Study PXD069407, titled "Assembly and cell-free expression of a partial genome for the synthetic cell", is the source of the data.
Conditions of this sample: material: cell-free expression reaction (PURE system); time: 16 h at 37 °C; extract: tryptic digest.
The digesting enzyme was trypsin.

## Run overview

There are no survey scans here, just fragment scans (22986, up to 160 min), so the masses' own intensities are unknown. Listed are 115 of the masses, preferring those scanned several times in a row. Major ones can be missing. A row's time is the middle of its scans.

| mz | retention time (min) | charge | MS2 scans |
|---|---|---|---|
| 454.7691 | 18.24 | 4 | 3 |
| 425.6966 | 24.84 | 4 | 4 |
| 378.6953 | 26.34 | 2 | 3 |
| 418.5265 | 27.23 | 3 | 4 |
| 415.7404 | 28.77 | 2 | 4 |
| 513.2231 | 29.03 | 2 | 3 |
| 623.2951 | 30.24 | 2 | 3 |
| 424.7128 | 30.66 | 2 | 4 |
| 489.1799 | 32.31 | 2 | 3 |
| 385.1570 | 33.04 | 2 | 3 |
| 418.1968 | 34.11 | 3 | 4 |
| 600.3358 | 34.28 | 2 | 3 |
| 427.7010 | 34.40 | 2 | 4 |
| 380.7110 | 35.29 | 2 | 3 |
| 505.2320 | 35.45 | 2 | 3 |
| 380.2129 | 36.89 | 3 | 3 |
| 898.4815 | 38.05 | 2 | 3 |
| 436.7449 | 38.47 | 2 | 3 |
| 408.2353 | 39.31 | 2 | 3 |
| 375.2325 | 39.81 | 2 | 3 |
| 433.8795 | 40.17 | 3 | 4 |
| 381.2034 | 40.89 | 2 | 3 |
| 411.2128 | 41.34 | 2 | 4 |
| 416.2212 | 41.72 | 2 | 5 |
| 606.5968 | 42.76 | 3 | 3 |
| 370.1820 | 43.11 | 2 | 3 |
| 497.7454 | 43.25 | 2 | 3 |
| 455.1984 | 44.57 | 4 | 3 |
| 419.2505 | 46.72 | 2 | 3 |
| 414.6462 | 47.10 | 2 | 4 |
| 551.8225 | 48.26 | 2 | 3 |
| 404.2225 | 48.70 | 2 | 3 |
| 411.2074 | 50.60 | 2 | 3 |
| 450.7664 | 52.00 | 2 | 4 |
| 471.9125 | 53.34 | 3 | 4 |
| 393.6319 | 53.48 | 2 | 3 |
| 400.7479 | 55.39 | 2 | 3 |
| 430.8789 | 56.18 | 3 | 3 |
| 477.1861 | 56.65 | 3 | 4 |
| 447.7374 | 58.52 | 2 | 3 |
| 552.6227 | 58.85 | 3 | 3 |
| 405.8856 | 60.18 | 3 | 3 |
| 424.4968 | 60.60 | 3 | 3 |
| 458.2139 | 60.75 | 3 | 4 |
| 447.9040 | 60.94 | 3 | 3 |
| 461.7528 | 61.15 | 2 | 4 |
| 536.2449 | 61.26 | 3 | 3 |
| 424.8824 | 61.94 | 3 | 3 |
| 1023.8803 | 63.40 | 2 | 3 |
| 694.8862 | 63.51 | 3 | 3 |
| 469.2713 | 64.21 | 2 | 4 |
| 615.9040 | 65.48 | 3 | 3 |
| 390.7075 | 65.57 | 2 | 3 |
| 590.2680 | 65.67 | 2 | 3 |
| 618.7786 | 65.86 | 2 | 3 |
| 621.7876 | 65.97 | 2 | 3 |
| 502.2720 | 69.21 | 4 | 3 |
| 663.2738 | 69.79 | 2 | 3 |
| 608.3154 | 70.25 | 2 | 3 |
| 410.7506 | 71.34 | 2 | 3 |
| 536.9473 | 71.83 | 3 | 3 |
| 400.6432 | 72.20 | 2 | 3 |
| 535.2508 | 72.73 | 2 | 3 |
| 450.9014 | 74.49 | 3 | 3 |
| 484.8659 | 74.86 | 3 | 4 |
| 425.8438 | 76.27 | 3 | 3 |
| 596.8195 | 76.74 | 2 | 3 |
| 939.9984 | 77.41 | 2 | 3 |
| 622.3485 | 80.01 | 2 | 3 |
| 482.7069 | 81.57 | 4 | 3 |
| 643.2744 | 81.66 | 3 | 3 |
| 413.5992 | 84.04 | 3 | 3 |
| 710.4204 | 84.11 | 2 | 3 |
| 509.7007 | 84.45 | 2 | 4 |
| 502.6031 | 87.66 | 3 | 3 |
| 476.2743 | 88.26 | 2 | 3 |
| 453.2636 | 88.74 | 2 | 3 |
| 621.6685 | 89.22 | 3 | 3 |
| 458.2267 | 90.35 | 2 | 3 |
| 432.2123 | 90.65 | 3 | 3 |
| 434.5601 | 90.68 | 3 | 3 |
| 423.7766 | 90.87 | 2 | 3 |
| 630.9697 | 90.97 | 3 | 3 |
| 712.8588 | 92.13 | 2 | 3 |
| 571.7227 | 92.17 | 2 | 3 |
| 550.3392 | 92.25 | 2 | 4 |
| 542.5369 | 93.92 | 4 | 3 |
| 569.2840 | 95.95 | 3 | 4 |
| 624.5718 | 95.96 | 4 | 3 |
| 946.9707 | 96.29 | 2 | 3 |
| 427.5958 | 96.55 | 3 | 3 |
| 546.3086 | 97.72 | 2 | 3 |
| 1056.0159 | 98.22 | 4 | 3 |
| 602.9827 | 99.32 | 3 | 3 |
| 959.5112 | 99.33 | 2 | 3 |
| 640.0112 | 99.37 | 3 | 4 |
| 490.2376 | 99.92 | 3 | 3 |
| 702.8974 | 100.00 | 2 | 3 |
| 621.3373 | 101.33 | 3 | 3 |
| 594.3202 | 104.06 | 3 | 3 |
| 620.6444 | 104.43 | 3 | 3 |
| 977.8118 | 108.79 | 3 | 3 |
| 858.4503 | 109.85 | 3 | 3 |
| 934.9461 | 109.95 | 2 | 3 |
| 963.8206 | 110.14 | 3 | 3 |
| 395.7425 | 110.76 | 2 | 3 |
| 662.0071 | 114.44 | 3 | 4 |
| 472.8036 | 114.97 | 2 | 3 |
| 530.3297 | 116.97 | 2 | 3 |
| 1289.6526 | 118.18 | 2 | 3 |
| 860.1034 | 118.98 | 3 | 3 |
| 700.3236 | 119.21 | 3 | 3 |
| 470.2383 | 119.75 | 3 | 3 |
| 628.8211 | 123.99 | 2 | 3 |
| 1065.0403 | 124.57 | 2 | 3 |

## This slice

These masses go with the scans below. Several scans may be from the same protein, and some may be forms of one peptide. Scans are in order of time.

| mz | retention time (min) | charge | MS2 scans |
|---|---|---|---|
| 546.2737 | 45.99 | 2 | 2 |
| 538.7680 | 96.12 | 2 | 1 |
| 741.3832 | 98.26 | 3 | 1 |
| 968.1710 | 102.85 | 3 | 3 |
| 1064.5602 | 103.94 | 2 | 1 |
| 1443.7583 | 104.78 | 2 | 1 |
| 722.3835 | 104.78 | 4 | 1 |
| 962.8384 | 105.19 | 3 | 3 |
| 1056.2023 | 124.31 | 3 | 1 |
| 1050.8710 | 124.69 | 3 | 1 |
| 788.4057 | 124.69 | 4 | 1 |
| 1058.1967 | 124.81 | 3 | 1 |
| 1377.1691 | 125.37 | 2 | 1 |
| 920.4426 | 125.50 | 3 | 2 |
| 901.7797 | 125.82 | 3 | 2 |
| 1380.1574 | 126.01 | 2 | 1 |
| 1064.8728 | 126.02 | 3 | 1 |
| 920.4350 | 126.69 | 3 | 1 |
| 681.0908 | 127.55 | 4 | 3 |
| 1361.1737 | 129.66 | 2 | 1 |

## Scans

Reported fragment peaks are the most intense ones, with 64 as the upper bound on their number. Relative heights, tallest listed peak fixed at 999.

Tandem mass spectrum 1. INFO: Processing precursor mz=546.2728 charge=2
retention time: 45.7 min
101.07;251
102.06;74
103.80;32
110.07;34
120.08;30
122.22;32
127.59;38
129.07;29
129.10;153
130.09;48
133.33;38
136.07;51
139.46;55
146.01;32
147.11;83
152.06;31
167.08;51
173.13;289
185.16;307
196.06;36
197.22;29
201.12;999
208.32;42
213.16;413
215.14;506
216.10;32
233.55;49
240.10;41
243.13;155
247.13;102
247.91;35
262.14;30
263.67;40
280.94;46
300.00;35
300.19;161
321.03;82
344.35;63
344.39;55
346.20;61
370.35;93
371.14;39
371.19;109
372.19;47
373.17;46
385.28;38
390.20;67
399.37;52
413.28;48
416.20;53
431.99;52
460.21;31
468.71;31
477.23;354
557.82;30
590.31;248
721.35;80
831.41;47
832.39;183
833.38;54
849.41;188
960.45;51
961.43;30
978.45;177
Best match: IEQMLSQDK
Confidence: near certain, 99%
Alternative assignments: none in contention
Protein: Glutamine--fructose-6-phosphate aminotransferase [isomerizing] (glmS, Q8XEG2, Escherichia coli)
Marked peaks: 101.07 = imm(Q); 102.06 = imm(E); 129.10 = y1-H2O; 130.09 = y1-NH3; 147.11 = y1; 215.14 = a2; 243.13 = b2; 262.14 = y2; 371.19 = b3; 372.19 = y3-H2O; 373.17 = y3-NH3; 390.20 = y3; 416.20 = y7-H2O++; 460.21 = y4-NH3; 477.23 = y4; 590.31 = y5; 721.35 = y6; 831.41 = y7-H2O; 832.39 = y7-NH3; 849.41 = y7; 960.45 = y8-H2O; 961.43 = y8-NH3; 978.45 = y8

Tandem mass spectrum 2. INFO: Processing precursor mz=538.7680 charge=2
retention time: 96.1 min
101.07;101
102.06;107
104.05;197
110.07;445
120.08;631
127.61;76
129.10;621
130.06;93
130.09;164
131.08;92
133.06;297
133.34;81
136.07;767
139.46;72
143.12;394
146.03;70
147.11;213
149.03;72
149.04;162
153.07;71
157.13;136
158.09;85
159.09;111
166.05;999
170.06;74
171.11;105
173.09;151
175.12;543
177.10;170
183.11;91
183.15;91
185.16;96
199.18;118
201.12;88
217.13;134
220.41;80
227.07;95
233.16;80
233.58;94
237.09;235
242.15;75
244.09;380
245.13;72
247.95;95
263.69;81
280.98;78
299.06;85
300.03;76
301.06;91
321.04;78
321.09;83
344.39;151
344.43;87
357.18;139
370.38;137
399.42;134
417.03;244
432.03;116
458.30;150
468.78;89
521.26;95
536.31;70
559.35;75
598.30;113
Best match: DQIIEAVAAM(ox)
Confidence: long shot, 30%
Alternative assignments: none in contention
Protein: Large ribosomal subunit protein bL12 (rplL, P0A7K4, Escherichia coli), if the peptide is right
Marked peaks: 101.07 = imm(Q); 102.06 = imm(E); 104.05 = imm(M); 166.05 = y1; 173.09 = y2-CH4SO; 227.07 = b2-NH3; 237.09 = y2; 244.09 = b2; 357.18 = b3

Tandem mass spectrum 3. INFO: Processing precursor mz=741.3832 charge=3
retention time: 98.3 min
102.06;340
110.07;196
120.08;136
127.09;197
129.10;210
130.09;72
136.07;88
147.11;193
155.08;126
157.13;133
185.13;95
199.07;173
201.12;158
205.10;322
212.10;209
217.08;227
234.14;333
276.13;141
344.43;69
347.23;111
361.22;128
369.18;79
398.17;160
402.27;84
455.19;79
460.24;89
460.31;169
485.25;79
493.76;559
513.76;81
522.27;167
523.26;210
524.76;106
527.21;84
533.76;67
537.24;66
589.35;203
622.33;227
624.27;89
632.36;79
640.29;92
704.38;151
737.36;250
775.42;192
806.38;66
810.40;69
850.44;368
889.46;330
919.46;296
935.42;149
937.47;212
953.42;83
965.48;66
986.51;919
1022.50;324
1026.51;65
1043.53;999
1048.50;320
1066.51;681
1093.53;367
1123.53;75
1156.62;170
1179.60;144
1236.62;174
Best match: ISHGQVDLSELGPNADELLSK
Confidence: near certain, 99%
Alternative assignments: none in contention
Protein: Glutamine--fructose-6-phosphate aminotransferase [isomerizing] (glmS, Q8XEG2, Escherichia coli)
Marked peaks: 102.06 = imm(E); 110.07 = imm(H); 127.09 = internal GP-CO; 129.10 = y1-H2O; 130.09 = y1-NH3; 147.11 = y1; 155.08 = internal GP; 199.07 = internal SE-H2O; 201.12 = b2; 212.10 = internal PN; 217.08 = internal SE; 234.14 = y2; 347.23 = y3; 369.18 = b7++; 398.17 = internal PNAD; 460.31 = y4; 485.25 = y9-NH3++; 493.76 = y9++; 513.76 = y10-NH3++; 522.27 = y10++; 523.26 = b5; 524.76 = b10-H2O++; 527.21 = internal PNADE; 533.76 = b10++; 589.35 = y5; 622.33 = b6; 640.29 = internal PNADEL; 704.38 = y6; 737.36 = b7; 775.42 = y7; 850.44 = b8; 889.46 = y8; 919.46 = b9-H2O; 937.47 = b9; 986.51 = y9; 1026.51 = y10-NH3; 1043.53 = y10; 1048.50 = b10-H2O; 1066.51 = b10; 1156.62 = y11; 1179.60 = b11; 1236.62 = b12
Likely interfering peptide: FGAIAGCMVTEGVVK (2+, m/z 741.38): 205.10 = b2; 276.13 = b3; 402.27 = y4; 632.36 = y6; 965.48 = y9; 1022.50 = y10; 1093.53 = y11

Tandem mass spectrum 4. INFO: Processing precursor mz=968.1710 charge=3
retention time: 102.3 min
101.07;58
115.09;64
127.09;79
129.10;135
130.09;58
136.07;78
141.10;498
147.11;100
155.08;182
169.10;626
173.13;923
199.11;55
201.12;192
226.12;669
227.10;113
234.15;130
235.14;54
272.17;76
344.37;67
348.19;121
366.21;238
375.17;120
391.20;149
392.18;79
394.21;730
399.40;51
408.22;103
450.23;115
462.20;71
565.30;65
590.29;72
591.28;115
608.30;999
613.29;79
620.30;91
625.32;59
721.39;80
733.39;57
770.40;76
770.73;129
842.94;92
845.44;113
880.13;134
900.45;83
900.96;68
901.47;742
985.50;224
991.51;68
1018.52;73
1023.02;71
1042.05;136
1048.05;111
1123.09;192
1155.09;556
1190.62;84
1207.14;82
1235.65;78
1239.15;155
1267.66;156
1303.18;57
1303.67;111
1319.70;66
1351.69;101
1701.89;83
Best match: SIPAGPAPELGLDTSRPIM(ox)YVLPYNSK
Confidence: likely, 70%
Alternative assignments: none in contention
Marked peaks: 127.09 = internal GP-CO; 129.10 = y1-H2O; 130.09 = y1-NH3; 136.07 = imm(Y); 141.10 = internal PA-CO; 147.11 = y1; 155.08 = internal GP; 169.10 = internal PA; 173.13 = a2; 199.11 = internal PE-CO; 201.12 = b2; 226.12 = internal PAG; 227.10 = internal PE; 234.15 = y2; 348.19 = y3; 375.17 = internal PYN; 394.21 = internal PAGPA; 408.22 = b5-H2O; 462.20 = internal PYNS; 565.30 = internal PAPELG; 590.29 = y5-H2O; 591.28 = y5-NH3; 608.30 = y5; 625.32 = internal PELGLD; 721.39 = y6; 842.94 = y14++; 900.45 = y15++; 901.47 = y25+++; 985.50 = y17++; 1123.09 = y20-CH4SO++; 1155.09 = y20++; 1190.62 = y21++; 1207.14 = y22-CH4SO++; 1235.65 = y23-CH4SO++; 1239.15 = y22++; 1267.66 = y23++; 1303.18 = y24++; 1319.70 = b14; 1351.69 = y25++

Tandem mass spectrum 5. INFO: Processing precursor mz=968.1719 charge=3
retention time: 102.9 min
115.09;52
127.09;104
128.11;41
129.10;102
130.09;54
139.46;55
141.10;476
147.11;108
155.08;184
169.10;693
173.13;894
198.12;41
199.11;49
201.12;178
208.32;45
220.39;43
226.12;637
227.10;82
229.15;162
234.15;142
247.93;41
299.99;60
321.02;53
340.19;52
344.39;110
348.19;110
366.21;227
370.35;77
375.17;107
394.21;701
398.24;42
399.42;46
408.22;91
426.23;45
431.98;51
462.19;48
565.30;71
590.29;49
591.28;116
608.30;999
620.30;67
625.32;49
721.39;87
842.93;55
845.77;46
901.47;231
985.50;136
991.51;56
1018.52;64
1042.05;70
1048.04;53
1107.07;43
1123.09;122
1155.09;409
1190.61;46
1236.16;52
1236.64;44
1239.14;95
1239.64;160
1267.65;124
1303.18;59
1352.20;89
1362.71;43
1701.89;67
Best match: SIPAGPAPELGLDTSRPIM(ox)YVLPYNSK
Confidence: likely, 70%
Alternative assignments: none in contention
Marked peaks: 127.09 = internal GP-CO; 129.10 = y1-H2O; 130.09 = y1-NH3; 141.10 = internal PA-CO; 147.11 = y1; 155.08 = internal GP; 169.10 = internal PA; 173.13 = a2; 199.11 = internal PE-CO; 201.12 = b2; 226.12 = internal PAG; 227.10 = internal PE; 234.15 = y2; 340.19 = internal PEL; 348.19 = y3; 375.17 = internal PYN; 394.21 = internal PAGPA; 398.24 = a5; 408.22 = b5-H2O; 426.23 = b5; 462.19 = internal PYNS; 565.30 = internal PAPELG; 590.29 = y5-H2O; 591.28 = y5-NH3; 608.30 = y5; 625.32 = internal PELGLD; 721.39 = y6; 842.93 = y14++; 901.47 = y25+++; 985.50 = y17++; 1042.05 = b20++; 1123.09 = y20-CH4SO++; 1155.09 = y20++; 1190.61 = y21++; 1239.14 = y22++; 1239.64 = y22++ 13C; 1267.65 = y23++; 1303.18 = y24++

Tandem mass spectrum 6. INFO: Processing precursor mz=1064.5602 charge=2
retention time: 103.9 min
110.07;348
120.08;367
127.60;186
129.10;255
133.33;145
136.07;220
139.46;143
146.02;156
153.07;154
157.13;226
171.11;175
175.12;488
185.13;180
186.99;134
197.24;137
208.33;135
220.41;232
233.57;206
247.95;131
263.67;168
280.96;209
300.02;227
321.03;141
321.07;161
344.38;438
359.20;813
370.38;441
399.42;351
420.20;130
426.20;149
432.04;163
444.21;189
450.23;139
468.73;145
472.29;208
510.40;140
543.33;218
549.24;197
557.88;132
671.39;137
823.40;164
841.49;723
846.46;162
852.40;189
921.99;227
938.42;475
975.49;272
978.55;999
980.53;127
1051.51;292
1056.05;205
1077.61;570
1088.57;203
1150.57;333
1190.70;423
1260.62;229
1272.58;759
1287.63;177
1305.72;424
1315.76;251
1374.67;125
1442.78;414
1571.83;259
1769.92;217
Best match: GLDASIEHDIVHGLQALPSR
Confidence: near certain, 99%
Alternative assignments: none in contention
Protein: Glutamine--fructose-6-phosphate aminotransferase [isomerizing] (glmS, Q8XEG2, Escherichia coli)
Marked peaks: 110.07 = imm(H); 157.13 = internal AL-CO; 171.11 = b2; 175.12 = y1; 185.13 = internal AL; 359.20 = y3; 426.20 = b5-H2O; 444.21 = b5; 472.29 = y4; 543.33 = y5; 671.39 = y6; 823.40 = b8; 841.49 = y8; 921.99 = y17++; 938.42 = b9; 978.55 = y9; 1051.51 = b10; 1056.05 = p-NH3++; 1077.61 = y10; 1150.57 = b11; 1190.70 = y11; 1287.63 = b12; 1305.72 = y12; 1442.78 = y13; 1571.83 = y14; 1769.92 = b17

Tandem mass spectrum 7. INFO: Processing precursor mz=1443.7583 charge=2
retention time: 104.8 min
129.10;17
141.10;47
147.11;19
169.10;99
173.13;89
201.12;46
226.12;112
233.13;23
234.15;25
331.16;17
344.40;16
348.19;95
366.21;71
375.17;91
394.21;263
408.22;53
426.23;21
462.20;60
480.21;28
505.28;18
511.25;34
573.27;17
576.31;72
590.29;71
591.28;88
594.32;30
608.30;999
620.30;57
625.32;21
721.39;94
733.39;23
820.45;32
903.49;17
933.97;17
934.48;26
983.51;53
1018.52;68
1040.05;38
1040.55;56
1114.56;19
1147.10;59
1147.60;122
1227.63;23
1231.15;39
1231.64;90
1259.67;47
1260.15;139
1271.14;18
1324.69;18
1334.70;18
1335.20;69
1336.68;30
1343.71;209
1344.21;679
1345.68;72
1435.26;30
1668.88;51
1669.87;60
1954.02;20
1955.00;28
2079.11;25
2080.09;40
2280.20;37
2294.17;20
Best match: SIPAGPAPELGLDTSRPIMYVLPYNSK
Confidence: likely, 75%
Alternative assignments: none in contention
Marked peaks: 141.10 = internal PA-CO; 147.11 = y1; 169.10 = internal PA; 173.13 = a2; 201.12 = b2; 226.12 = internal PAG; 234.15 = y2; 331.16 = y3-NH3; 348.19 = y3; 375.17 = internal PYN; 394.21 = internal PAGPA; 408.22 = b5-H2O; 426.23 = b5; 462.20 = internal PYNS; 505.28 = b6-H2O; 511.25 = y4; 576.31 = b7-H2O; 590.29 = y5-H2O; 591.28 = y5-NH3; 594.32 = b7; 608.30 = y5; 625.32 = internal PELGLD; 721.39 = y6; 820.45 = y7; 983.51 = y8; 1114.56 = y9; 1147.10 = y20++; 1147.60 = y20++ 13C; 1227.63 = y10; 1231.15 = y22++; 1231.64 = y22++ 13C; 1259.67 = y23++; 1324.69 = y11; 1334.70 = y25-H2O++; 1335.20 = y25-NH3++; 1343.71 = y25++; 1435.26 = p-NH3++; 1668.88 = y14; 1669.87 = y14 13C; 1954.02 = y17

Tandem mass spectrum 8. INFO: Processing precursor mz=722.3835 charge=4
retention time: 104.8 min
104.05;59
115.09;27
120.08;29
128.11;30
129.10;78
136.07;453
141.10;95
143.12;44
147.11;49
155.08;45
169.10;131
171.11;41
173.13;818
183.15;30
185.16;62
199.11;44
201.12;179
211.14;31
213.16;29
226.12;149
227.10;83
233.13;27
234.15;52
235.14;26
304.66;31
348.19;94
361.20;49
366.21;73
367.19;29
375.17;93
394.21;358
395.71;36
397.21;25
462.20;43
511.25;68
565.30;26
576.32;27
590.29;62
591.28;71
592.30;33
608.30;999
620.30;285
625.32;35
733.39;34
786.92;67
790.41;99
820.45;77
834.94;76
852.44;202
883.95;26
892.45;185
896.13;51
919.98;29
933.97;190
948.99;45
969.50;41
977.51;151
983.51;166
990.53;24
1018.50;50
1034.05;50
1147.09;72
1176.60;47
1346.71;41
Best match: SIPAGPAPELGLDTSRPIMYVLPYNSK
Confidence: likely, 75%
Alternative assignments: none in contention
Marked peaks: 104.05 = imm(M); 129.10 = y1-H2O; 136.07 = imm(Y); 141.10 = internal PA-CO; 143.12 = internal LG-CO; 147.11 = y1; 155.08 = internal GP; 169.10 = internal PA; 171.11 = internal LG; 173.13 = a2; 183.15 = internal IP-CO; 185.16 = internal VL-CO; 199.11 = internal PE-CO; 201.12 = b2; 211.14 = internal IP; 213.16 = internal VL; 226.12 = internal PAG; 227.10 = internal PE; 234.15 = y2; 304.66 = y5++; 348.19 = y3; 361.20 = y6++; 375.17 = internal PYN; 394.21 = internal PAGPA; 397.21 = internal PELG; 462.20 = internal PYNS; 511.25 = y4; 565.30 = internal PAPELG; 576.32 = b7-H2O; 590.29 = y5-H2O; 591.28 = y5-NH3; 608.30 = y5; 625.32 = internal PELGLD; 820.45 = y7; 834.94 = y14++; 883.95 = y15-NH3++; 892.45 = y15++; 896.13 = y25+++; 948.99 = y16++; 977.51 = y17++; 983.51 = y8; 990.53 = b11; 1147.09 = y20++

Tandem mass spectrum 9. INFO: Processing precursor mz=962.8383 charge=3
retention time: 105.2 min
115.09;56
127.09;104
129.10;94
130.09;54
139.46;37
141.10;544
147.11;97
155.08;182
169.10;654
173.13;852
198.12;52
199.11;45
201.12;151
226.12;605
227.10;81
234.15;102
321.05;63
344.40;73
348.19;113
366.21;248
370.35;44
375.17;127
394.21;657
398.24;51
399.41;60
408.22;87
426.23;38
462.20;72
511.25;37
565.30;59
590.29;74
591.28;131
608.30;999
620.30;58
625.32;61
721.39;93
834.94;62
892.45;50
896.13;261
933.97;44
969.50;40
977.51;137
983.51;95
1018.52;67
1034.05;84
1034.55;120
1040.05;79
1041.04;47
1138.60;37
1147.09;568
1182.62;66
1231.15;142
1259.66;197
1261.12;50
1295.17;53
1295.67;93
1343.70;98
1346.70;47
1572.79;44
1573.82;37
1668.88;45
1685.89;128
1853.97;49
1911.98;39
Best match: SIPAGPAPELGLDTSRPIMYVLPYNSK
Confidence: likely, 75%
Alternative assignments: none in contention
Marked peaks: 127.09 = internal GP-CO; 129.10 = y1-H2O; 130.09 = y1-NH3; 141.10 = internal PA-CO; 147.11 = y1; 155.08 = internal GP; 169.10 = internal PA; 173.13 = a2; 199.11 = internal PE-CO; 201.12 = b2; 226.12 = internal PAG; 227.10 = internal PE; 234.15 = y2; 348.19 = y3; 375.17 = internal PYN; 394.21 = internal PAGPA; 398.24 = a5; 408.22 = b5-H2O; 426.23 = b5; 462.20 = internal PYNS; 511.25 = y4; 565.30 = internal PAPELG; 590.29 = y5-H2O; 591.28 = y5-NH3; 608.30 = y5; 625.32 = internal PELGLD; 721.39 = y6; 834.94 = y14++; 892.45 = y15++; 896.13 = y25+++; 977.51 = y17++; 983.51 = y8; 1138.60 = y20-NH3++; 1147.09 = y20++; 1182.62 = y21++; 1231.15 = y22++; 1259.66 = y23++; 1295.17 = y24++; 1295.67 = y24++ 13C; 1343.70 = y25++; 1668.88 = y14

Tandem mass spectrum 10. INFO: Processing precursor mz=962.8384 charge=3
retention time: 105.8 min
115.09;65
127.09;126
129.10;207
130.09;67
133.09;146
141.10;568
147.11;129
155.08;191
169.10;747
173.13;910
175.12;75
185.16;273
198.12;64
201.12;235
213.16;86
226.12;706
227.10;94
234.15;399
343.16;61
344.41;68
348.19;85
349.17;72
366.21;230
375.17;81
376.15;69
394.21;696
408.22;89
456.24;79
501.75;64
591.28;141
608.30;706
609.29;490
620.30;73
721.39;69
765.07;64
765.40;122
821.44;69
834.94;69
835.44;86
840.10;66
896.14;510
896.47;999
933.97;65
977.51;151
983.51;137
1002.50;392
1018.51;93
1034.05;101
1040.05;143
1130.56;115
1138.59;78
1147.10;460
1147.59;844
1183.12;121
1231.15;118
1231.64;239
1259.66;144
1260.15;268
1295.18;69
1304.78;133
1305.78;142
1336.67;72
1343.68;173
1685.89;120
Best match: SIPAGPAPELGLDTSRPIMYVLPYNSK
Confidence: likely, 75%
Alternative assignments: none in contention
Marked peaks: 129.10 = y1-H2O; 130.09 = y1-NH3; 147.11 = y1; 173.13 = a2; 201.12 = b2; 226.12 = internal PAG; 234.15 = y2; 348.19 = y3; 375.17 = internal PYN; 394.21 = internal PAGPA; 408.22 = b5-H2O; 591.28 = y5-NH3; 608.30 = y5; 721.39 = y6; 821.44 = b17-H2O++; 834.94 = y14++; 835.44 = y14++ 13C; 896.14 = y25+++; 896.47 = y25+++ 13C; 977.51 = y17++; 983.51 = y8; 1034.05 = b20++; 1138.59 = y20-NH3++; 1147.10 = y20++; 1147.59 = y20++ 13C; 1231.15 = y22++; 1259.66 = y23++; 1260.15 = y23++ 13C; 1295.18 = y24++; 1343.68 = y25++

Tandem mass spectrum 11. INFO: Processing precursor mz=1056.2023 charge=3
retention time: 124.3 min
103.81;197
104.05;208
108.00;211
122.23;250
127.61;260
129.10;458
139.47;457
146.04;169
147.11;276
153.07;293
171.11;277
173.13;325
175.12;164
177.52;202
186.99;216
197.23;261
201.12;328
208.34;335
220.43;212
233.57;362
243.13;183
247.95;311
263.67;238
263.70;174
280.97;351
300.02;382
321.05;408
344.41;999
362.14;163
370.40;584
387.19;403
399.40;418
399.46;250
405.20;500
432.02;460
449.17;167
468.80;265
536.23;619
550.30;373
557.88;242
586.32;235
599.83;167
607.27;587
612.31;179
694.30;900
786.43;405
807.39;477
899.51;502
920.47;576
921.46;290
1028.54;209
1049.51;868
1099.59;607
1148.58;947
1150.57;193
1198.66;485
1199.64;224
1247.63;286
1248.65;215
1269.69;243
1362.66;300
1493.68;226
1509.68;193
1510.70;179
Best match: SITKDQIIEAVAAMSVM(ox)DVVELISAMEEK
Confidence: toss-up, 55%
Alternative assignments: SITKDQIIEAVAAM(ox)SVMDVVELISAMEEK (toss-up, 40%)
Protein: Large ribosomal subunit protein bL12 (rplL, P0A7K4, Escherichia coli)
Marked peaks (first sequence): 104.05 = imm(M); 129.10 = y1-H2O; 147.11 = y1; 171.11 = internal AV; 173.13 = a2; 201.12 = b2; 243.13 = internal IE; 362.14 = internal VM(ox)D; 387.19 = y3-H2O; 405.20 = y3; 449.17 = internal SVM(ox)D; 536.23 = y4; 550.30 = b10++; 599.83 = b11++; 607.27 = y5; 694.30 = y6; 786.43 = b7; 807.39 = y7; 899.51 = b8; 920.47 = y8; 1028.54 = b9; 1049.51 = y9; 1099.59 = b10; 1148.58 = y10; 1198.66 = b11; 1247.63 = y23++; 1269.69 = b12; 1362.66 = y12

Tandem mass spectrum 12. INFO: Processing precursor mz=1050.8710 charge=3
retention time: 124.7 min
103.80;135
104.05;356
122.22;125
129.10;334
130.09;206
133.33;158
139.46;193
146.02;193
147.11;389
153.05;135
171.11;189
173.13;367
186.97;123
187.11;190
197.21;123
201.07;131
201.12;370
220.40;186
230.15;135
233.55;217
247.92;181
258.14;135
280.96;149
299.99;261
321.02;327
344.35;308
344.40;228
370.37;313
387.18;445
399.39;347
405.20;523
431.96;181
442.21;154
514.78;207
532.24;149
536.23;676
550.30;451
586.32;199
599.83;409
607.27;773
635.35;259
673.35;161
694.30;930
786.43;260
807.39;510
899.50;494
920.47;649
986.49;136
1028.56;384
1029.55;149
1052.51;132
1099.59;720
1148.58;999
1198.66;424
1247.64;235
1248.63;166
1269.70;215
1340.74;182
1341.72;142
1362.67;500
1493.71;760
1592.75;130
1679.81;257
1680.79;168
Best match: SITKDQIIEAVAAMSVMDVVELISAMEEK
Confidence: near certain, 99%
Alternative assignments: none in contention
Protein: Large ribosomal subunit protein bL12 (rplL, P0A7K4, Escherichia coli)
Marked peaks: 104.05 = imm(M); 129.10 = y1-H2O; 130.09 = y1-NH3; 147.11 = y1; 171.11 = internal AV; 173.13 = a2; 187.11 = internal SV; 201.12 = b2; 230.15 = internal TK; 258.14 = y2-H2O; 387.18 = y3-H2O; 405.20 = y3; 514.78 = b9++; 536.23 = y4; 550.30 = b10++; 599.83 = b11++; 607.27 = y5; 635.35 = b12++; 673.35 = b6; 694.30 = y6; 786.43 = b7; 807.39 = y7; 920.47 = y8; 1028.56 = b9; 1099.59 = b10; 1148.58 = y10; 1198.66 = b11; 1247.64 = y11; 1269.70 = b12; 1340.74 = b13; 1362.67 = y12; 1493.71 = y13; 1679.81 = y15

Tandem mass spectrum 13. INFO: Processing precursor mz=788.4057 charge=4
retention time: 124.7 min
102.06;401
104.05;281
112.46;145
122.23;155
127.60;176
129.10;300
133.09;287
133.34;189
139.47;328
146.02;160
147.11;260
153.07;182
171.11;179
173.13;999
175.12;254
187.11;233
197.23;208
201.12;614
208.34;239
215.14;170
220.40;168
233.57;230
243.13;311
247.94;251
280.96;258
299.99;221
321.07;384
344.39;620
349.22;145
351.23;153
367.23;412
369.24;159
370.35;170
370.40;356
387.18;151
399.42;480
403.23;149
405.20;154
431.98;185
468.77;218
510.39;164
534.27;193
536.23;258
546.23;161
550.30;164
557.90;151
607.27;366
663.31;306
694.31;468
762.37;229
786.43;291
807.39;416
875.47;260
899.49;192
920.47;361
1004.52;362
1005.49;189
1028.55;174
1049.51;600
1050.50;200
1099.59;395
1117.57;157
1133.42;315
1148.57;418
Same neutral mass as scan 12, in a different charge state and at about the same time. The peaks in common include scan 12's y1, y3, y4, y5, y6, y7, y8 and y10.
Best match: SITKDQIIEAVAAMSVMDVVELISAMEEK
Confidence: very likely, 90%
Alternative assignments: none in contention
Protein: Large ribosomal subunit protein bL12 (rplL, P0A7K4, Escherichia coli)
Marked peaks: 102.06 = imm(E); 104.05 = imm(M); 129.10 = y1-H2O; 147.11 = y1; 173.13 = a2; 201.12 = b2; 387.18 = y3-H2O; 405.20 = y3; 536.23 = y4; 550.30 = b10++; 607.27 = y5; 694.31 = y6; 786.43 = b7; 807.39 = y7; 920.47 = y8; 1028.55 = b9; 1049.51 = y9; 1099.59 = b10; 1148.57 = y10

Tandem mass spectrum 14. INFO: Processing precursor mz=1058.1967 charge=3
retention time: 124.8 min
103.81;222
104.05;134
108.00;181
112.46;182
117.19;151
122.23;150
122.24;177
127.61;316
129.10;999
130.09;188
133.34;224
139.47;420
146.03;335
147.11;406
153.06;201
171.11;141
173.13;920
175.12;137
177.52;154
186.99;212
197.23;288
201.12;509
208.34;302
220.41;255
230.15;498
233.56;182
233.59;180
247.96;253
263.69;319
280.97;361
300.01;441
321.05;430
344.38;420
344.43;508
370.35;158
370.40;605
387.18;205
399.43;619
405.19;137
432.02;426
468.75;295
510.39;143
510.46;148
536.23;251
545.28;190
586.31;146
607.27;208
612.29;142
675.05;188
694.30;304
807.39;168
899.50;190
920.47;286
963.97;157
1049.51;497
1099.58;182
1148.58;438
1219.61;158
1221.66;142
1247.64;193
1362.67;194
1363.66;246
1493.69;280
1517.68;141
Relative to scan 13, this peptide measures about 21.97 Da heavier. Shared peaks include scan 13's y3, y4, y5, y6, y7, y8, y9 and y10.
Best match: SITKDQIIEAVAAMSVMDVVELISAMEEK with a sodium ion in place of a proton (+21.982 Da) (unlocalised)
Confidence: very likely, 90%
Alternative assignments: none in contention
Protein: Large ribosomal subunit protein bL12 (rplL, P0A7K4, Escherichia coli)
Marked peaks: 104.05 = imm(M); 129.10 = y1-H2O; 130.09 = y1-NH3; 147.11 = y1; 173.13 = a2; 201.12 = b2; 387.18 = y3-H2O; 405.19 = y3; 536.23 = y4; 545.28 = b5; 607.27 = y5; 694.30 = y6; 807.39 = y7; 899.50 = b8; 920.47 = y8; 1049.51 = y9; 1099.58 = b10; 1148.58 = y10; 1247.64 = y11; 1363.66 = y25-NH3++

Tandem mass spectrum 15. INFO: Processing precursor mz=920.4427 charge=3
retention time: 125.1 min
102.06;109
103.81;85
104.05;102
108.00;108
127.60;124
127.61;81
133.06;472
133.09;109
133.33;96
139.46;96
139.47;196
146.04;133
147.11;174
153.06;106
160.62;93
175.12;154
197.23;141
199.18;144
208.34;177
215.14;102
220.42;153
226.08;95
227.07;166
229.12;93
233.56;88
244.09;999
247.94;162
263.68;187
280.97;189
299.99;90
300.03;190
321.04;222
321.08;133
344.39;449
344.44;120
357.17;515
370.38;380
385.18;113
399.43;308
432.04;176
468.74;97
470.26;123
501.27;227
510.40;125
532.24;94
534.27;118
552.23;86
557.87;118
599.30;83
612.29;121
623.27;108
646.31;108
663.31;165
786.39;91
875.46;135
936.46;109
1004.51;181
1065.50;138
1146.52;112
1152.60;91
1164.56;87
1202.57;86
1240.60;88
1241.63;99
Best match: DQIIEAVAAMSVMDVVELISAM(ox)EEK plus a sodium ion in place of a proton (+21.982 Da), site not determined
Confidence: toss-up, 40%
Alternative assignments: none in contention
Protein: Large ribosomal subunit protein bL12 (rplL, P0A7K4, Escherichia coli), if the peptide is right
Marked peaks: 102.06 = imm(E); 104.05 = imm(M); 147.11 = y1; 226.08 = b2-H2O; 227.07 = b2-NH3; 244.09 = b2; 357.17 = b3; 468.74 = y8++; 470.26 = b4; 552.23 = y4; 599.30 = b5; 623.27 = y5; 936.46 = y8; 1065.50 = y9; 1164.56 = y10

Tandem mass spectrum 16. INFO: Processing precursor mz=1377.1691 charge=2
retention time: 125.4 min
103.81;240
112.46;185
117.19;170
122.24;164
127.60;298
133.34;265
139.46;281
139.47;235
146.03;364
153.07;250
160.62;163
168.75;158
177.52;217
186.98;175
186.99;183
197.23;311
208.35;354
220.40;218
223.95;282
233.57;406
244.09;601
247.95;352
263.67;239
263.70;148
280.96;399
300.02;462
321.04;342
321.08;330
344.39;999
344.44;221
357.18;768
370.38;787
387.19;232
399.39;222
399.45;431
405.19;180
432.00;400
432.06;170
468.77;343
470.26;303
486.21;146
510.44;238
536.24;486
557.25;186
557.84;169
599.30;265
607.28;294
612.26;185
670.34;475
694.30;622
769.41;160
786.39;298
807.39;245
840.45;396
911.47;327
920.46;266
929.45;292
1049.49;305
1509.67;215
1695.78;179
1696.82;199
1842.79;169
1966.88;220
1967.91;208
Compared with scan 12, this peptide measures about 397.27 Da lighter. Recurring here: that scan's y3, y4, y5, y6, y7 and y8.
Best match: DQIIEAVAAM(ox)SVM(ox)DVVELISAMEEK
Confidence: near certain, 99%
Alternative assignments: none in contention
Protein: Large ribosomal subunit protein bL12 (rplL, P0A7K4, Escherichia coli)
Marked peaks: 244.09 = b2; 357.18 = b3; 387.19 = y3-H2O; 405.19 = y3; 470.26 = b4; 536.24 = y4; 599.30 = b5; 607.28 = y5; 670.34 = b6; 694.30 = y6; 769.41 = b7; 807.39 = y7; 840.45 = b8; 911.47 = b9; 920.46 = y8; 1967.91 = y18-NH3

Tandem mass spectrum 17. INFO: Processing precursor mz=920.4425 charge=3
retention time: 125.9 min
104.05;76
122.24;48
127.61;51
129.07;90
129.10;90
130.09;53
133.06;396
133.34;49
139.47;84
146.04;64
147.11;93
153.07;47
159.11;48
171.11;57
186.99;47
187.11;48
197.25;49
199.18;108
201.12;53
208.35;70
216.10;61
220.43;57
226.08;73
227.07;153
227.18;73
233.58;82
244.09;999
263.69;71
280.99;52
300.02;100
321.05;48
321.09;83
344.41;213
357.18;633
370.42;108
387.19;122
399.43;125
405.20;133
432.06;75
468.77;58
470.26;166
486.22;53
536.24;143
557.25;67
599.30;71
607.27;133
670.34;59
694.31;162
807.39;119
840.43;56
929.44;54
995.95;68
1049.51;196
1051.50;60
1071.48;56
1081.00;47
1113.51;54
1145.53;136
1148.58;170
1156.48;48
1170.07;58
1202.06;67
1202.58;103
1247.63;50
Best match: DQIIEAVAAMSVM(ox)DVVELISAMEEK + a sodium ion in place of a proton (+21.982 Da) (site open)
Confidence: toss-up, 45%
Alternative assignments: DQIIEAVAAM(ox)SVMDVVELISAMEEK with a sodium ion in place of a proton (+21.982 Da) (unlocalised) (toss-up, 45%)
Protein: Large ribosomal subunit protein bL12 (rplL, P0A7K4, Escherichia coli)
Marked peaks (first sequence): 104.05 = imm(M); 129.10 = y1-H2O; 130.09 = y1-NH3; 147.11 = y1; 159.11 = internal SV-CO; 171.11 = internal AV; 187.11 = internal SV; 199.18 = internal II-CO; 201.12 = internal IS; 216.10 = a2; 226.08 = b2-H2O; 227.07 = b2-NH3; 227.18 = internal II; 244.09 = b2; 357.18 = b3; 387.19 = y3-H2O; 405.20 = y3; 470.26 = b4; 536.24 = y4; 599.30 = b5; 607.27 = y5; 670.34 = b6; 694.31 = y6; 807.39 = y7; 840.43 = b8; 995.95 = y18++; 1049.51 = y9; 1081.00 = y20++; 1145.53 = y21++; 1148.58 = y10; 1170.07 = y22-CH4SO++; 1202.06 = y22++; 1247.63 = y11

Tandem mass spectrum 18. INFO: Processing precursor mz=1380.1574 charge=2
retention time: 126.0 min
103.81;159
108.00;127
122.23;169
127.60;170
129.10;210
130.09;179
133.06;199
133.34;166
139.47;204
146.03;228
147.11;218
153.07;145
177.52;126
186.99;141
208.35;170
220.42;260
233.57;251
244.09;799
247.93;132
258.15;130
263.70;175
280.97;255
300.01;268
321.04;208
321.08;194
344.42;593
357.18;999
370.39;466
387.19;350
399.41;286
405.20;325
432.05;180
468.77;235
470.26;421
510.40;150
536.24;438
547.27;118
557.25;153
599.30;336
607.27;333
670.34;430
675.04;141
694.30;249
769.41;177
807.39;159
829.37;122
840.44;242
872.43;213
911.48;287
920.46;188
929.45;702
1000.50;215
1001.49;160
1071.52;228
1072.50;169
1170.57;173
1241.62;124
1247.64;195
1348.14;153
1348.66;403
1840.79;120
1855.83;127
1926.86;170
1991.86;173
Compared with scan 16, the neutral mass is about 5.98 Da heavier. Shared peaks include that scan's b8, b9, y3, y4, y5, y6, y7 and y8.
Best match: DQIIEAVAAMSVM(ox)DVVELISAMEEK plus a sodium ion in place of a proton (+21.982 Da), site not determined
Confidence: toss-up, 60%
Alternative assignments: DQIIEAVAAM(ox)SVMDVVELISAMEEK plus a sodium ion in place of a proton (+21.982 Da), site not determined (long shot, 30%)
Protein: Large ribosomal subunit protein bL12 (rplL, P0A7K4, Escherichia coli)
Marked peaks (first sequence): 129.10 = y1-H2O; 130.09 = y1-NH3; 147.11 = y1; 244.09 = b2; 258.15 = y2-H2O; 357.18 = b3; 387.19 = y3-H2O; 405.20 = y3; 470.26 = b4; 536.24 = y4; 599.30 = b5; 607.27 = y5; 670.34 = b6; 694.30 = y6; 769.41 = b7; 807.39 = y7; 840.44 = b8; 911.48 = b9; 920.46 = y8; 1072.50 = y20-NH3++; 1247.64 = y11

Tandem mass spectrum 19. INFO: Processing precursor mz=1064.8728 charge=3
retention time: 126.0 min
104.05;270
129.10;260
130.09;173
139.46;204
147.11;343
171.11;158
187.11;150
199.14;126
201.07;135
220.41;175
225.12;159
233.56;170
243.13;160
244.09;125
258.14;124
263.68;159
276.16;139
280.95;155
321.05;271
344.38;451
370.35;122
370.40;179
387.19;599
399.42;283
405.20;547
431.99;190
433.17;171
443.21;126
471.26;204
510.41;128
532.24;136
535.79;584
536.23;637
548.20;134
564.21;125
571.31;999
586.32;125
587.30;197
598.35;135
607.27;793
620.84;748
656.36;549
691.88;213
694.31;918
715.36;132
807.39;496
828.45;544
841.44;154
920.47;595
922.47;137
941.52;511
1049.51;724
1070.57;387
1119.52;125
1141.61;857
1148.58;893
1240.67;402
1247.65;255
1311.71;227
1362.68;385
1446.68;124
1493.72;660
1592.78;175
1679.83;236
Against scan 13, the neutral mass is about 42.00 Da heavier. The peaks in common include that scan's y1, y3, y5, y6, y7, y8, y9 and y10. Shifted by that mass, divided by the ion's charge: that scan's b2 to 243.13, b7 to 828.45, b9 to 1070.57, b10 to 1141.61, b10++ to 571.31.
Best match: (ac)-SITKDQIIEAVAAMSVMDVVELISAMEEK
Confidence: near certain, 99%
Alternative assignments: none in contention
Protein: Large ribosomal subunit protein bL12 (rplL, P0A7K4, Escherichia coli)
Marked peaks: 104.05 = imm(M); 129.10 = y1-H2O; 130.09 = y1-NH3; 147.11 = y1; 171.11 = internal AV; 187.11 = internal SV; 199.14 = internal VV; 225.12 = b2-H2O; 243.13 = b2; 244.09 = internal DQ; 258.14 = y2-H2O; 276.16 = y2; 387.19 = y3-H2O; 405.20 = y3; 443.21 = internal DVVE; 471.26 = b8++; 535.79 = b9++; 571.31 = b10++; 587.30 = b5; 607.27 = y5; 620.84 = b11++; 656.36 = b12++; 691.88 = b13++; 694.31 = y6; 715.36 = b6; 807.39 = y7; 828.45 = b7; 841.44 = b16-H2O++; 920.47 = y8; 941.52 = b8; 1049.51 = y9; 1070.57 = b9; 1141.61 = b10; 1148.58 = y10; 1240.67 = b11; 1247.65 = y11; 1311.71 = b12; 1362.68 = y12; 1493.72 = y13; 1592.78 = y14; 1679.83 = y15

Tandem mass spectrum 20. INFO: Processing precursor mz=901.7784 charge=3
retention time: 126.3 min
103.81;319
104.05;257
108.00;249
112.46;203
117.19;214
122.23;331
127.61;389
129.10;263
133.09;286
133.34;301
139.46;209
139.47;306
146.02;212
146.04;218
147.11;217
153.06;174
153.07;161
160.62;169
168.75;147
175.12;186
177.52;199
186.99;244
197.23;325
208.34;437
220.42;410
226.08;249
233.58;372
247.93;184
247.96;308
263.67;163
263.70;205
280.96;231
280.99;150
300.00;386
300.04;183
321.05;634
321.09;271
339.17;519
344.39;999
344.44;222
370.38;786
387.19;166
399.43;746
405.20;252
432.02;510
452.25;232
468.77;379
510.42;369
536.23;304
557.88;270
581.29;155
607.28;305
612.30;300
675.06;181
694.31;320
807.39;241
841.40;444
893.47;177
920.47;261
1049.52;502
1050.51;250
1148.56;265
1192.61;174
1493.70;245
Relative to scan 16, this peptide measures about 50.01 Da lighter. Shared peaks include scan 16's y3, y4, y5, y6, y7 and y8.
Best match: D(-h2o)QIIEAVAAMSVMDVVELISAMEEK
Confidence: very likely, 85%
Alternative assignments: none in contention
Protein: Large ribosomal subunit protein bL12 (rplL, P0A7K4, Escherichia coli)
Marked peaks: 104.05 = imm(M); 129.10 = y1-H2O; 147.11 = y1; 226.08 = b2; 339.17 = b3; 387.19 = y3-H2O; 405.20 = y3; 452.25 = b4; 536.23 = y4; 581.29 = b5; 607.28 = y5; 694.31 = y6; 807.39 = y7; 893.47 = b9; 920.47 = y8; 1049.52 = y9; 1192.61 = b12-H2O; 1493.70 = y13

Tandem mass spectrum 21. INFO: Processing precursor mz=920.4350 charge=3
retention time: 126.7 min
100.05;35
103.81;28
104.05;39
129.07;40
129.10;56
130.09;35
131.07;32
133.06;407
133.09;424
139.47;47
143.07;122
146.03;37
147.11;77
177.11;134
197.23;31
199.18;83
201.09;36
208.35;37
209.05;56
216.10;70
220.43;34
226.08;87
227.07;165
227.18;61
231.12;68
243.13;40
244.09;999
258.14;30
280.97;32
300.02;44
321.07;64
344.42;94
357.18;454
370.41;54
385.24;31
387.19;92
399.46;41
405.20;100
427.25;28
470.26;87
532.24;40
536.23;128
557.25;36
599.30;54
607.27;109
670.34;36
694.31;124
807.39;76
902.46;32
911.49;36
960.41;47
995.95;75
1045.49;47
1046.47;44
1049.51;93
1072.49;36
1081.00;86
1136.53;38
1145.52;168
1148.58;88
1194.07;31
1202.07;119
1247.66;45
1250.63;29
Relative to scan 16, this peptide measures about 5.96 Da heavier. Recurring here: that scan's b5, b6, b9, y3, y4, y5, y6 and y7.
Best match: DQIIEAVAAMSVMDVVELISAMEEK and a calcium ion in place of two protons (+37.947 Da), position not fixed by the fragments
Confidence: very likely, 90%
Alternative assignments: none in contention
Protein: Large ribosomal subunit protein bL12 (rplL, P0A7K4, Escherichia coli)
Marked peaks: 104.05 = imm(M); 129.10 = y1-H2O; 130.09 = y1-NH3; 147.11 = y1; 199.18 = internal II-CO; 201.09 = internal EA; 216.10 = a2; 226.08 = b2-H2O; 227.07 = b2-NH3; 227.18 = internal II; 243.13 = internal IE; 244.09 = b2; 258.14 = y2-H2O; 357.18 = b3; 385.24 = internal LISA; 387.19 = y3-H2O; 405.20 = y3; 427.25 = internal IIEA; 470.26 = b4; 536.23 = y4; 599.30 = b5; 607.27 = y5; 670.34 = b6; 694.31 = y6; 807.39 = y7; 902.46 = y8-H2O; 911.49 = b9; 960.41 = y17++; 995.95 = y18++; 1045.49 = y19++; 1049.51 = y9; 1072.49 = y20-NH3++; 1081.00 = y20++; 1136.53 = y21-H2O++; 1145.52 = y21++; 1148.58 = y10; 1202.07 = y22++; 1247.66 = y11

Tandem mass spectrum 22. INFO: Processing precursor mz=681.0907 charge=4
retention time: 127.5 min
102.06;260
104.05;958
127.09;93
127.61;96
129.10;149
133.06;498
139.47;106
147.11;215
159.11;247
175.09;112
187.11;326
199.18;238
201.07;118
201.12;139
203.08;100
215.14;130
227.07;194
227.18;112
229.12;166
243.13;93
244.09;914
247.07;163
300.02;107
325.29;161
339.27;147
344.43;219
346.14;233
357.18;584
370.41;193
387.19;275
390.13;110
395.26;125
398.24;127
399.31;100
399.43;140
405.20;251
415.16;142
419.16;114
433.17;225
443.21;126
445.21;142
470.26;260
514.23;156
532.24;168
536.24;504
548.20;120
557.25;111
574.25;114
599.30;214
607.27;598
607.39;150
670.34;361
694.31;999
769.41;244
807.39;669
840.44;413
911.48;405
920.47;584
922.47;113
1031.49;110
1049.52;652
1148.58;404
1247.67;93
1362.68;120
Against scan 20, this peptide measures about 18.02 Da heavier. Shared peaks include that scan's y1, y3, y4, y5, y6, y7, y8 and y9. Moved by the same mass: that scan's b4 to 470.26, b5 to 599.30, b9 to 911.48.
Best match: DQIIEAVAAMSVMDVVELISAMEEK
Confidence: near certain, 99%
Alternative assignments: none in contention
Protein: Large ribosomal subunit protein bL12 (rplL, P0A7K4, Escherichia coli)
Marked peaks: 102.06 = imm(E); 104.05 = imm(M); 129.10 = y1-H2O; 147.11 = y1; 159.11 = internal SV-CO; 175.09 = internal AM-CO; 187.11 = internal SV; 199.18 = internal II-CO; 201.12 = internal IS; 203.08 = internal AM; 215.14 = internal IE-CO; 227.07 = b2-NH3; 227.18 = internal II; 229.12 = internal VE; 243.13 = internal IE; 244.09 = b2; 247.07 = internal MD; 346.14 = internal VMD; 357.18 = b3; 387.19 = y3-H2O; 390.13 = internal MEE; 405.20 = y3; 419.16 = internal SAME; 433.17 = internal SVMD; 443.21 = internal DVVE; 445.21 = internal VMDV; 470.26 = b4; 536.24 = y4; 599.30 = b5; 607.27 = y5; 670.34 = b6; 694.31 = y6; 769.41 = b7; 807.39 = y7; 840.44 = b8; 911.48 = b9; 920.47 = y8; 1049.52 = y9; 1148.58 = y10; 1362.68 = y12

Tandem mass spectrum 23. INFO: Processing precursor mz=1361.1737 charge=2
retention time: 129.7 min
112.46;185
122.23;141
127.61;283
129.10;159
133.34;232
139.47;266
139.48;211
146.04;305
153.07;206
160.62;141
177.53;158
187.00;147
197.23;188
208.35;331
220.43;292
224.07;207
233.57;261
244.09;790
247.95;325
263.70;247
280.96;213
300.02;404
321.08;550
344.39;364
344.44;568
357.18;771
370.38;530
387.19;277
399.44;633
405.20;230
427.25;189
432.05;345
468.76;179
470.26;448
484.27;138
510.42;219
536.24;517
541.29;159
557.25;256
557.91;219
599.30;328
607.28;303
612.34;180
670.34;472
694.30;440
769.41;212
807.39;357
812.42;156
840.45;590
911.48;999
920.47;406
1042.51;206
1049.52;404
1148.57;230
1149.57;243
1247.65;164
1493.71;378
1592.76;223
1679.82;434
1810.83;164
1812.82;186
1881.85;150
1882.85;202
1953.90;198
Same neutral mass as scan 22, at another charge, but 2 min later. Recurring here: scan 22's y3, y4, y5, y6, y7, y8, y9 and y10.
Best match: DQIIEAVAAMSVMDVVELISAMEEK
Confidence: near certain, 99%
Alternative assignments: none in contention
Protein: Large ribosomal subunit protein bL12 (rplL, P0A7K4, Escherichia coli)
Marked peaks: 129.10 = y1-H2O; 244.09 = b2; 357.18 = b3; 387.19 = y3-H2O; 405.20 = y3; 427.25 = internal IIEA; 470.26 = b4; 484.27 = internal QIIE; 536.24 = y4; 599.30 = b5; 607.28 = y5; 670.34 = b6; 694.30 = y6; 769.41 = b7; 807.39 = y7; 840.45 = b8; 911.48 = b9; 920.47 = y8; 1042.51 = b10; 1049.52 = y9; 1148.57 = y10; 1149.57 = y10 13C; 1247.65 = y11; 1493.71 = y13; 1592.76 = y14; 1679.82 = y15; 1810.83 = y16

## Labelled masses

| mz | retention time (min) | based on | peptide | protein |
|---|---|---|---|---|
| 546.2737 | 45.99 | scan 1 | IEQMLSQDK | glmS |
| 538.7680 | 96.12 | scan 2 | DQIIEAVAAM(ox) (only a guess) | rplL, if the peptide is right |
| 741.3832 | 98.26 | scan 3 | ISHGQVDLSELGPNADELLSK | glmS |
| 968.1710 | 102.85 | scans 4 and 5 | SIPAGPAPELGLDTSRPIM(ox)YVLPYNSK (uncertain) | - |
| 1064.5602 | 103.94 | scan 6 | GLDASIEHDIVHGLQALPSR | glmS |
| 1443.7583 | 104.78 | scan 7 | SIPAGPAPELGLDTSRPIMYVLPYNSK (uncertain) | - |
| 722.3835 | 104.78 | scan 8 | SIPAGPAPELGLDTSRPIMYVLPYNSK (uncertain) | - |
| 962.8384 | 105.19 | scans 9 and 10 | SIPAGPAPELGLDTSRPIMYVLPYNSK (uncertain) | - |
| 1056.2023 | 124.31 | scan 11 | SITKDQIIEAVAAMSVM(ox)DVVELISAMEEK (site uncertain) | rplL |
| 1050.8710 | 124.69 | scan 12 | SITKDQIIEAVAAMSVMDVVELISAMEEK | rplL |
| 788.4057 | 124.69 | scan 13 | SITKDQIIEAVAAMSVMDVVELISAMEEK | rplL |
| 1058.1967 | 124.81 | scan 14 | SITKDQIIEAVAAMSVMDVVELISAMEEK, carrying a sodium ion in place of a proton (+21.982 Da) at an undetermined site | rplL |
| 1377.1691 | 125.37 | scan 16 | DQIIEAVAAM(ox)SVM(ox)DVVELISAMEEK | rplL |
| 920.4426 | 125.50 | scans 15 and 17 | DQIIEAVAAMSVM(ox)DVVELISAMEEK and a sodium ion in place of a proton (+21.982 Da), position not fixed by the fragments (site uncertain) | rplL |
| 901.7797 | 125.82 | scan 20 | D(-h2o)QIIEAVAAMSVMDVVELISAMEEK | rplL |
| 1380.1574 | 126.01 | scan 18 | DQIIEAVAAMSVM(ox)DVVELISAMEEK plus a sodium ion in place of a proton (+21.982 Da), site not determined (site uncertain) | rplL |
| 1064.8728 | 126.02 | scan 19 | (ac)-SITKDQIIEAVAAMSVMDVVELISAMEEK | rplL |
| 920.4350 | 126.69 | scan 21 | DQIIEAVAAMSVMDVVELISAMEEK with a calcium ion in place of two protons (+37.947 Da) (unlocalised) | rplL |
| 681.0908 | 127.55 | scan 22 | DQIIEAVAAMSVMDVVELISAMEEK | rplL |
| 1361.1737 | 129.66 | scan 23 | DQIIEAVAAMSVMDVVELISAMEEK | rplL |

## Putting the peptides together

- Scans 1, 3 and 6: 3 peptides of Glutamine--fructose-6-phosphate aminotransferase [isomerizing] (glmS, Q8XEG2, Escherichia coli). These scans cover residues 272-292 and 425-453 of its 609 residues.
- Scans 11, 12, 13, 14, 16, 17, 18, 19, 20, 21, 22 and 23: 2 peptides of Large ribosomal subunit protein bL12 (rplL, P0A7K4, Escherichia coli). These scans cover residues 2-30 of its 121 residues. Scans 2 and 15 may belong here too.